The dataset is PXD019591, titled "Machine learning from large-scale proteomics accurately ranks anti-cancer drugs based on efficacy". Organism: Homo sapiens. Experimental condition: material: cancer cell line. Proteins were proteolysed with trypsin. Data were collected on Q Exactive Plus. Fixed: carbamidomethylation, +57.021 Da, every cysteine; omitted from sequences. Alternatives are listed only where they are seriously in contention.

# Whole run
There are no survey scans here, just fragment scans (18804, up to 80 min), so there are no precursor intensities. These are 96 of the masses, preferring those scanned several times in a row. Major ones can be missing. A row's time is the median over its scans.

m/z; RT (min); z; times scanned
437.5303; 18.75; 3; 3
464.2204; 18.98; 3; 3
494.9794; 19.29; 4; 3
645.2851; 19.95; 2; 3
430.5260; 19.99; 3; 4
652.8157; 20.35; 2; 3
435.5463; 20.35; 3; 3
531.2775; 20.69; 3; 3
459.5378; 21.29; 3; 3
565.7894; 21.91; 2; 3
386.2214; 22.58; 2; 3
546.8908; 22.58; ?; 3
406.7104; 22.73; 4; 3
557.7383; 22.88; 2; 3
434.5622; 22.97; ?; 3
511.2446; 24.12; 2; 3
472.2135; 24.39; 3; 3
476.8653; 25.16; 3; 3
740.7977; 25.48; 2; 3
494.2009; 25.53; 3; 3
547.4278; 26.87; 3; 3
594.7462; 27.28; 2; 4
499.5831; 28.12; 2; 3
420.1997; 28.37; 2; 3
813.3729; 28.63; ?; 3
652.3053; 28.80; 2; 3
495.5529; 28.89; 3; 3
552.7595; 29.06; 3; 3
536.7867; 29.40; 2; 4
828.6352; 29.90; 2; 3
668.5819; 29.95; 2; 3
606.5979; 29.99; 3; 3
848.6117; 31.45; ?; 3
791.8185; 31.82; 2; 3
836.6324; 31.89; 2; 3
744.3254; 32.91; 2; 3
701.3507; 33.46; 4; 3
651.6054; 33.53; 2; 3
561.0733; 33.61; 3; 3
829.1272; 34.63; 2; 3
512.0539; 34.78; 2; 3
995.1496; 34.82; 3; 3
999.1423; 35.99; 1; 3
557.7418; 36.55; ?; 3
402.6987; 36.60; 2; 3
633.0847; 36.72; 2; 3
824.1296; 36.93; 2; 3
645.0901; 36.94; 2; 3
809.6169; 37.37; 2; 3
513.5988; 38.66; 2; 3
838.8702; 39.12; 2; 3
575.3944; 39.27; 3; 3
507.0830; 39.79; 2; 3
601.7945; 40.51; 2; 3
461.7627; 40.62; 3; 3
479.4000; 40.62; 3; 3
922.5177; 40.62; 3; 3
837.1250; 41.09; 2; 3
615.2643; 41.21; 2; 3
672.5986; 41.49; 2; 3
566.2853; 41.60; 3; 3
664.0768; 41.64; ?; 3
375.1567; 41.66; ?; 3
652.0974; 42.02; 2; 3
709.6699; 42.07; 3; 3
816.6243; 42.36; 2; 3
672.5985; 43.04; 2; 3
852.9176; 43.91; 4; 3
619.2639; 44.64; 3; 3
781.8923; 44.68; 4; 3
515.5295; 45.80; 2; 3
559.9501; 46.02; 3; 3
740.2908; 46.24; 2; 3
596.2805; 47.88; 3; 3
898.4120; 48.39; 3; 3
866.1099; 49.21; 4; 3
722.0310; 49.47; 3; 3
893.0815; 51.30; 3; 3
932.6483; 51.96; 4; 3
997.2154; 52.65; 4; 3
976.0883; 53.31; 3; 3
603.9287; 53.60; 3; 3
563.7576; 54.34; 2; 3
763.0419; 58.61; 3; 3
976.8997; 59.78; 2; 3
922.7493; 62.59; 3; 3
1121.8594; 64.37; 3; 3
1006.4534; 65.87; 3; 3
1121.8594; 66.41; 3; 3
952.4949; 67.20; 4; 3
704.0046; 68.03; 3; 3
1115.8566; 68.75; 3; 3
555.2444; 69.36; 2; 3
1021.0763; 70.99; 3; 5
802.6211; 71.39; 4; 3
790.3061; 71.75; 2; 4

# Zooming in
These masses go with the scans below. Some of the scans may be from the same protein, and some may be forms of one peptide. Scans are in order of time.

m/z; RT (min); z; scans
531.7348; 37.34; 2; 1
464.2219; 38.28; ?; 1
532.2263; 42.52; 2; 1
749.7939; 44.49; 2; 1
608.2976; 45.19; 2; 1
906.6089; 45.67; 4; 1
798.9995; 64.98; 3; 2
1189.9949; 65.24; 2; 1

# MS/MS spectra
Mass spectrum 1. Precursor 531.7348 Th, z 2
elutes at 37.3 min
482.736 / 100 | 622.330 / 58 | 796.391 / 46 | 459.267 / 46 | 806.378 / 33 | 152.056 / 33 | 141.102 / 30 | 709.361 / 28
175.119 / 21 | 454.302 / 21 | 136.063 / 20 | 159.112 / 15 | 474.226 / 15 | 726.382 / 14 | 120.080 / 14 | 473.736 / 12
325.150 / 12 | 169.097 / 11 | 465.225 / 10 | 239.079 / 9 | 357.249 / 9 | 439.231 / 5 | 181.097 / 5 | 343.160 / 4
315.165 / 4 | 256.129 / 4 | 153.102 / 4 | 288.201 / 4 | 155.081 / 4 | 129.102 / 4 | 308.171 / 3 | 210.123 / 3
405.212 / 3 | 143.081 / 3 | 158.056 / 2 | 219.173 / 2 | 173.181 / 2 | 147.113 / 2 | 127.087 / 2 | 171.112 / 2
Ranked matches:
1. S[+79.9663]VSSYGNIR | 0.99
Peaks accounted for:
482.736 / 100 unknown | 622.330 / 58 y5+ | 796.391 / 46 y7+ | 459.267 / 46 y4+ | 806.378 / 33 unknown | 152.056 / 33 unknown | 141.102 / 30 unknown | 709.361 / 28 y6+
175.119 / 21 y1+ | 454.302 / 21 unknown | 136.063 / 20 unknown | 159.112 / 15 unknown | 474.226 / 15 unknown | 726.382 / 14 unknown | 120.080 / 14 unknown | 473.736 / 12 unknown
325.150 / 12 unknown | 169.097 / 11 b2-H3PO4+ | 465.225 / 10 unknown | 239.079 / 9 a2+ | 357.249 / 9 unknown | 439.231 / 5 y8-H2O++ | 181.097 / 5 unknown | 343.160 / 4 b4-H3PO4+
315.165 / 4 unknown | 256.129 / 4 b3-H3PO4+ | 153.102 / 4 unknown | 288.201 / 4 y2+ | 155.081 / 4 unknown | 129.102 / 4 unknown | 308.171 / 3 unknown | 210.123 / 3 unknown
405.212 / 3 unknown | 143.081 / 3 unknown | 158.056 / 2 unknown | 219.173 / 2 unknown | 173.181 / 2 unknown | 147.113 / 2 unknown | 127.087 / 2 unknown | 171.112 / 2 unknown

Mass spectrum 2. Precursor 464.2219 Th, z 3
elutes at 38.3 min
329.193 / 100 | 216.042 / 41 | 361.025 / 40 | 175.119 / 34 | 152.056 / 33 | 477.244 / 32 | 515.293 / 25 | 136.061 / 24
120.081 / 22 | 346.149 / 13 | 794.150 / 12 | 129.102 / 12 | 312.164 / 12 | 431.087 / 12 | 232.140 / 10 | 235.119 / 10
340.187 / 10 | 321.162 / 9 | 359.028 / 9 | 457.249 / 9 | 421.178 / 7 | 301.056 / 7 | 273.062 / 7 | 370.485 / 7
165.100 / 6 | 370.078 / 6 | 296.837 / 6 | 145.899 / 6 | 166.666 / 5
Ranked matches:
1. HPEIVGY[+79.9663]SVPGR | 0.98
Peaks accounted for:
329.193 / 100 y3+ | 216.042 / 41 Y(ph) immonium | 361.025 / 40 unknown | 175.119 / 34 y1+ | 152.056 / 33 unknown | 477.244 / 32 b4+ | 515.293 / 25 y5+ | 136.061 / 24 unknown
120.081 / 22 unknown | 346.149 / 13 b3-H2O+ | 794.150 / 12 unknown | 129.102 / 12 unknown | 312.164 / 12 y3-NH3+ | 431.087 / 12 unknown | 232.140 / 10 y2+ | 235.119 / 10 b2+
340.187 / 10 internal PEI | 321.162 / 9 unknown | 359.028 / 9 unknown | 457.249 / 9 unknown | 421.178 / 7 unknown | 301.056 / 7 internal GY[+79.9663] | 273.062 / 7 internal GY[+79.9663]-CO | 370.485 / 7 unknown
165.100 / 6 y3++ | 370.078 / 6 unknown | 296.837 / 6 unknown | 145.899 / 6 unknown | 166.666 / 5 unknown

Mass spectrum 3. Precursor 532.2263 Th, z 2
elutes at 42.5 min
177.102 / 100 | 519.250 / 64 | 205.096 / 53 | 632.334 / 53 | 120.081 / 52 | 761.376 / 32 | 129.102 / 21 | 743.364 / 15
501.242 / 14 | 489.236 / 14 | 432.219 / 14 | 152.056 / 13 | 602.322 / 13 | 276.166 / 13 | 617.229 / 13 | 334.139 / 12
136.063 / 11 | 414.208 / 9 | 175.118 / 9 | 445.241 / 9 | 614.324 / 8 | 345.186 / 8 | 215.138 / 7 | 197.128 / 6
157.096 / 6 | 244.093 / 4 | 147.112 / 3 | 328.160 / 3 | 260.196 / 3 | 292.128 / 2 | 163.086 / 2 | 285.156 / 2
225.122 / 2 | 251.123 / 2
Ranked matches:
1. GFELSSS[+79.9663]TR | 0.80
2. GFELSS[+79.9663]STR | 0.10
Same sequence; the site is what is uncertain.
Peaks accounted for (top candidate):
177.102 / 100 a2+ | 519.250 / 64 y5-H3PO4+ | 205.096 / 53 b2+ | 632.334 / 53 y6-H3PO4+ | 120.081 / 52 F immonium | 761.376 / 32 y7-H3PO4+ | 129.102 / 21 unknown | 743.364 / 15 unknown
501.242 / 14 unknown | 489.236 / 14 unknown | 432.219 / 14 y4-H3PO4+ | 152.056 / 13 unknown | 602.322 / 13 unknown | 276.166 / 13 y2+ | 617.229 / 13 y5+ | 334.139 / 12 b3+
136.063 / 11 unknown | 414.208 / 9 unknown | 175.118 / 9 y1+ | 445.241 / 9 unknown | 614.324 / 8 unknown | 345.186 / 8 y3-H3PO4+ | 215.138 / 7 unknown | 197.128 / 6 unknown
157.096 / 6 unknown | 244.093 / 4 unknown | 147.112 / 3 unknown | 328.160 / 3 unknown | 260.196 / 3 unknown | 292.128 / 2 unknown | 163.086 / 2 unknown | 285.156 / 2 unknown
225.122 / 2 unknown | 251.123 / 2 unknown

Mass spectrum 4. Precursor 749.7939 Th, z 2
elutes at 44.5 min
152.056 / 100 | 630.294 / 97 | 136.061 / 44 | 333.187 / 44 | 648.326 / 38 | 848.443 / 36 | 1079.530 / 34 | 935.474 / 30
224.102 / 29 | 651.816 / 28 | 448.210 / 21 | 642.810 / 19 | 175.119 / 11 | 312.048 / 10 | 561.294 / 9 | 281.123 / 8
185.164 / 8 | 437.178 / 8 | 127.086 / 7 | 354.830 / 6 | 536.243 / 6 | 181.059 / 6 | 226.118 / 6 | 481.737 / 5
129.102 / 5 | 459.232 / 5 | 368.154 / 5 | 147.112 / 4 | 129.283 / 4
Ranked matches:
1. T[+79.9663]AS[+79.9663]GSSVTSLDGTR | 0.95
Peaks accounted for:
152.056 / 100 unknown | 630.294 / 97 unknown | 136.061 / 44 unknown | 333.187 / 44 y3+ | 648.326 / 38 y6+ | 848.443 / 36 y8+ | 1079.530 / 34 y11+ | 935.474 / 30 y9+
224.102 / 29 unknown | 651.816 / 28 unknown | 448.210 / 21 y4+ | 642.810 / 19 unknown | 175.119 / 11 y1+ | 312.048 / 10 unknown | 561.294 / 9 y5+ | 281.123 / 8 unknown
185.164 / 8 unknown | 437.178 / 8 unknown | 127.086 / 7 unknown | 354.830 / 6 unknown | 536.243 / 6 unknown | 181.059 / 6 unknown | 226.118 / 6 unknown | 481.737 / 5 unknown
129.102 / 5 unknown | 459.232 / 5 y9-H2O++ | 368.154 / 5 unknown | 147.112 / 4 unknown | 129.283 / 4 unknown

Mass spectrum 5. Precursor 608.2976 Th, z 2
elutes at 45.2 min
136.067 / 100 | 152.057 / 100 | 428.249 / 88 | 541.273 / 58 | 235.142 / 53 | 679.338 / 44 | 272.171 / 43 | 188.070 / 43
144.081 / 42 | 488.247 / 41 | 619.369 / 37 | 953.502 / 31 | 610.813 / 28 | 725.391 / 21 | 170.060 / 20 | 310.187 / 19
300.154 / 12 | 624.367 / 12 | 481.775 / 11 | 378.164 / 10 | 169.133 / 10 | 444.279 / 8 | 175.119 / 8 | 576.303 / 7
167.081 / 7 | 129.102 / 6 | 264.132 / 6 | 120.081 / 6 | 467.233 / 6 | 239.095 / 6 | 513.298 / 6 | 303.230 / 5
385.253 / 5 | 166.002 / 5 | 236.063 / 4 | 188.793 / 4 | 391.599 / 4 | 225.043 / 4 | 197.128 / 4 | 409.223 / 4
Ranked matches: no peptide assigned

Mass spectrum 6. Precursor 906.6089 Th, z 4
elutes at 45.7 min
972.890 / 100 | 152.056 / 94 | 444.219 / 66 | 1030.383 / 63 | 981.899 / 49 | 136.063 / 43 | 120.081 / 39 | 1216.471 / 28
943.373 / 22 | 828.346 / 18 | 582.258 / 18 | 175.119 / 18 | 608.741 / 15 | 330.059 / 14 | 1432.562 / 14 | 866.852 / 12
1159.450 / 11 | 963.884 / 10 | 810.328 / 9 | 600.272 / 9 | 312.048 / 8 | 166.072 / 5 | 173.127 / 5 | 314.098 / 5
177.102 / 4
Ranked matches:
1. DSGHGSTSVDSEGFSIPDTGSHCSSEYAASS[+79.9663]PGDR | 0.45
2. DSGHGSTSVDSEGFSIPDTGSHCSSEYAAS[+79.9663]SPGDR | 0.15
Same sequence; the site is what is uncertain.
Peaks accounted for (top candidate):
972.890 / 100 unknown | 152.056 / 94 unknown | 444.219 / 66 y4+ | 1030.383 / 63 unknown | 981.899 / 49 y19-H3PO4++ | 136.063 / 43 unknown | 120.081 / 39 F immonium | 1216.471 / 28 b13+
943.373 / 22 b10+ | 828.346 / 18 b9+ | 582.258 / 18 unknown | 175.119 / 18 y1+ | 608.741 / 15 b13++ | 330.059 / 14 unknown | 1432.562 / 14 b15-H2O+ | 866.852 / 12 unknown
1159.450 / 11 b12+ | 963.884 / 10 unknown | 810.328 / 9 unknown | 600.272 / 9 y6-H3PO4+ | 312.048 / 8 unknown | 166.072 / 5 unknown | 173.127 / 5 unknown | 314.098 / 5 unknown
177.102 / 4 unknown

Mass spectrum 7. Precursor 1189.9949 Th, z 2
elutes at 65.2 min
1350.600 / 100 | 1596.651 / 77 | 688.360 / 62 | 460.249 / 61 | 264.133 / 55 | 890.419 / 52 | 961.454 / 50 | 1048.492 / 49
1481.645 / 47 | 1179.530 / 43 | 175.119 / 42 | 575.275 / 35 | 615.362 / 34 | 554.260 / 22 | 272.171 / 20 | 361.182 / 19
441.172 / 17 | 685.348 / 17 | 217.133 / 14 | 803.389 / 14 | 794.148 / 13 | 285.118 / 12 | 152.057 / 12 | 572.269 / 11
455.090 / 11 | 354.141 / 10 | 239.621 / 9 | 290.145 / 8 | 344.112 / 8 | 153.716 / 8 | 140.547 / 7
Ranked matches:
1. S[+79.9663]QSSSLLDMGNMSASDLDVADR | 0.30
2. SQSSS[+79.9663]LLDMGNMSASDLDVADR | 0.25
3. SQS[+79.9663]SSLLDMGNMSASDLDVADR | 0.25
4. SQSS[+79.9663]SLLDMGNMSASDLDVADR | 0.15
Same sequence; the site is what is uncertain.
Peaks accounted for (top candidate):
1350.600 / 100 y13+ | 1596.651 / 77 y15+ | 688.360 / 62 y6+ | 460.249 / 61 y4+ | 264.133 / 55 unknown | 890.419 / 52 y8+ | 961.454 / 50 y9+ | 1048.492 / 49 y10+
1481.645 / 47 y14+ | 1179.530 / 43 y11+ | 175.119 / 42 y1+ | 575.275 / 35 y5+ | 615.362 / 34 unknown | 554.260 / 22 unknown | 272.171 / 20 unknown | 361.182 / 19 y3+
441.172 / 17 unknown | 685.348 / 17 b7-H3PO4+ | 217.133 / 14 unknown | 803.389 / 14 y7+ | 794.148 / 13 unknown | 285.118 / 12 b3-H3PO4+ | 152.057 / 12 unknown | 572.269 / 11 b6-H3PO4+
455.090 / 11 unknown | 354.141 / 10 unknown | 239.621 / 9 unknown | 290.145 / 8 y2+ | 344.112 / 8 unknown | 153.716 / 8 unknown | 140.547 / 7 unknown

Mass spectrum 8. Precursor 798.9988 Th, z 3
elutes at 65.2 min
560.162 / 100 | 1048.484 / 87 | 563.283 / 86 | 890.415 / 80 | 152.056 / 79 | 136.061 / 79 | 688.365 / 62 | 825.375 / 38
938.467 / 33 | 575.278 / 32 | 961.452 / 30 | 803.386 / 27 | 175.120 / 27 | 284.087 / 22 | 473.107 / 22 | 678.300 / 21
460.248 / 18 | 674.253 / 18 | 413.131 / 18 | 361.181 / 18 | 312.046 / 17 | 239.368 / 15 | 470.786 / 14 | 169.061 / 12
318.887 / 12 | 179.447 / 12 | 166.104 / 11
Ranked matches:
1. S[+79.9663]QSSSLLDMGNM[+15.9949]SASDLDVADR | 0.35
2. S[+79.9663]QSSSLLDM[+15.9949]GNMSASDLDVADR | 0.30
3. SQSSS[+79.9663]LLDM[+15.9949]GNMSASDLDVADR | 0.10
4. SQSS[+79.9663]SLLDM[+15.9949]GNMSASDLDVADR | 0.10
Same sequence; the site is what is uncertain.
Peaks accounted for (top candidate):
560.162 / 100 unknown | 1048.484 / 87 y10+ | 563.283 / 86 unknown | 890.415 / 80 y8+ | 152.056 / 79 unknown | 136.061 / 79 unknown | 688.365 / 62 y6+ | 825.375 / 38 unknown
938.467 / 33 unknown | 575.278 / 32 y5+ | 961.452 / 30 y9+ | 803.386 / 27 y7+ | 175.120 / 27 y1+ | 284.087 / 22 unknown | 473.107 / 22 unknown | 678.300 / 21 unknown
460.248 / 18 y4+ | 674.253 / 18 unknown | 413.131 / 18 unknown | 361.181 / 18 y3+ | 312.046 / 17 unknown | 239.368 / 15 unknown | 470.786 / 14 unknown | 169.061 / 12 unknown
318.887 / 12 unknown | 179.447 / 12 unknown | 166.104 / 11 unknown

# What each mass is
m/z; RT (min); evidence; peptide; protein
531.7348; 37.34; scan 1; S[+79.9663]VSSYGNIR; RPTOR
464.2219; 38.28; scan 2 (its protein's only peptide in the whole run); HPEIVGY[+79.9663]SVPGR; DNMBP (rests on one peptide)
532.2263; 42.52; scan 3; GFELSSS[+79.9663]TR (site uncertain); PIK3C2A
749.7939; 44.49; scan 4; T[+79.9663]AS[+79.9663]GSSVTSLDGTR; NDRG1
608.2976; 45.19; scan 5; unknown; -
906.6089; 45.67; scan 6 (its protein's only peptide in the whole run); DSGHGSTSVDSEGFSIPDTGSHCSSEYAASS[+79.9663]PGDR (only a guess); PMS2, if the peptide is right (rests on one peptide)
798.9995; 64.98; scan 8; S[+79.9663]QSSSLLDMGNM[+15.9949]SASDLDVADR (only a guess); EXOC1 (or a close relative), if the peptide is right
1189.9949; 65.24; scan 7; S[+79.9663]QSSSLLDMGNMSASDLDVADR (site uncertain); EXOC1 (or a close relative)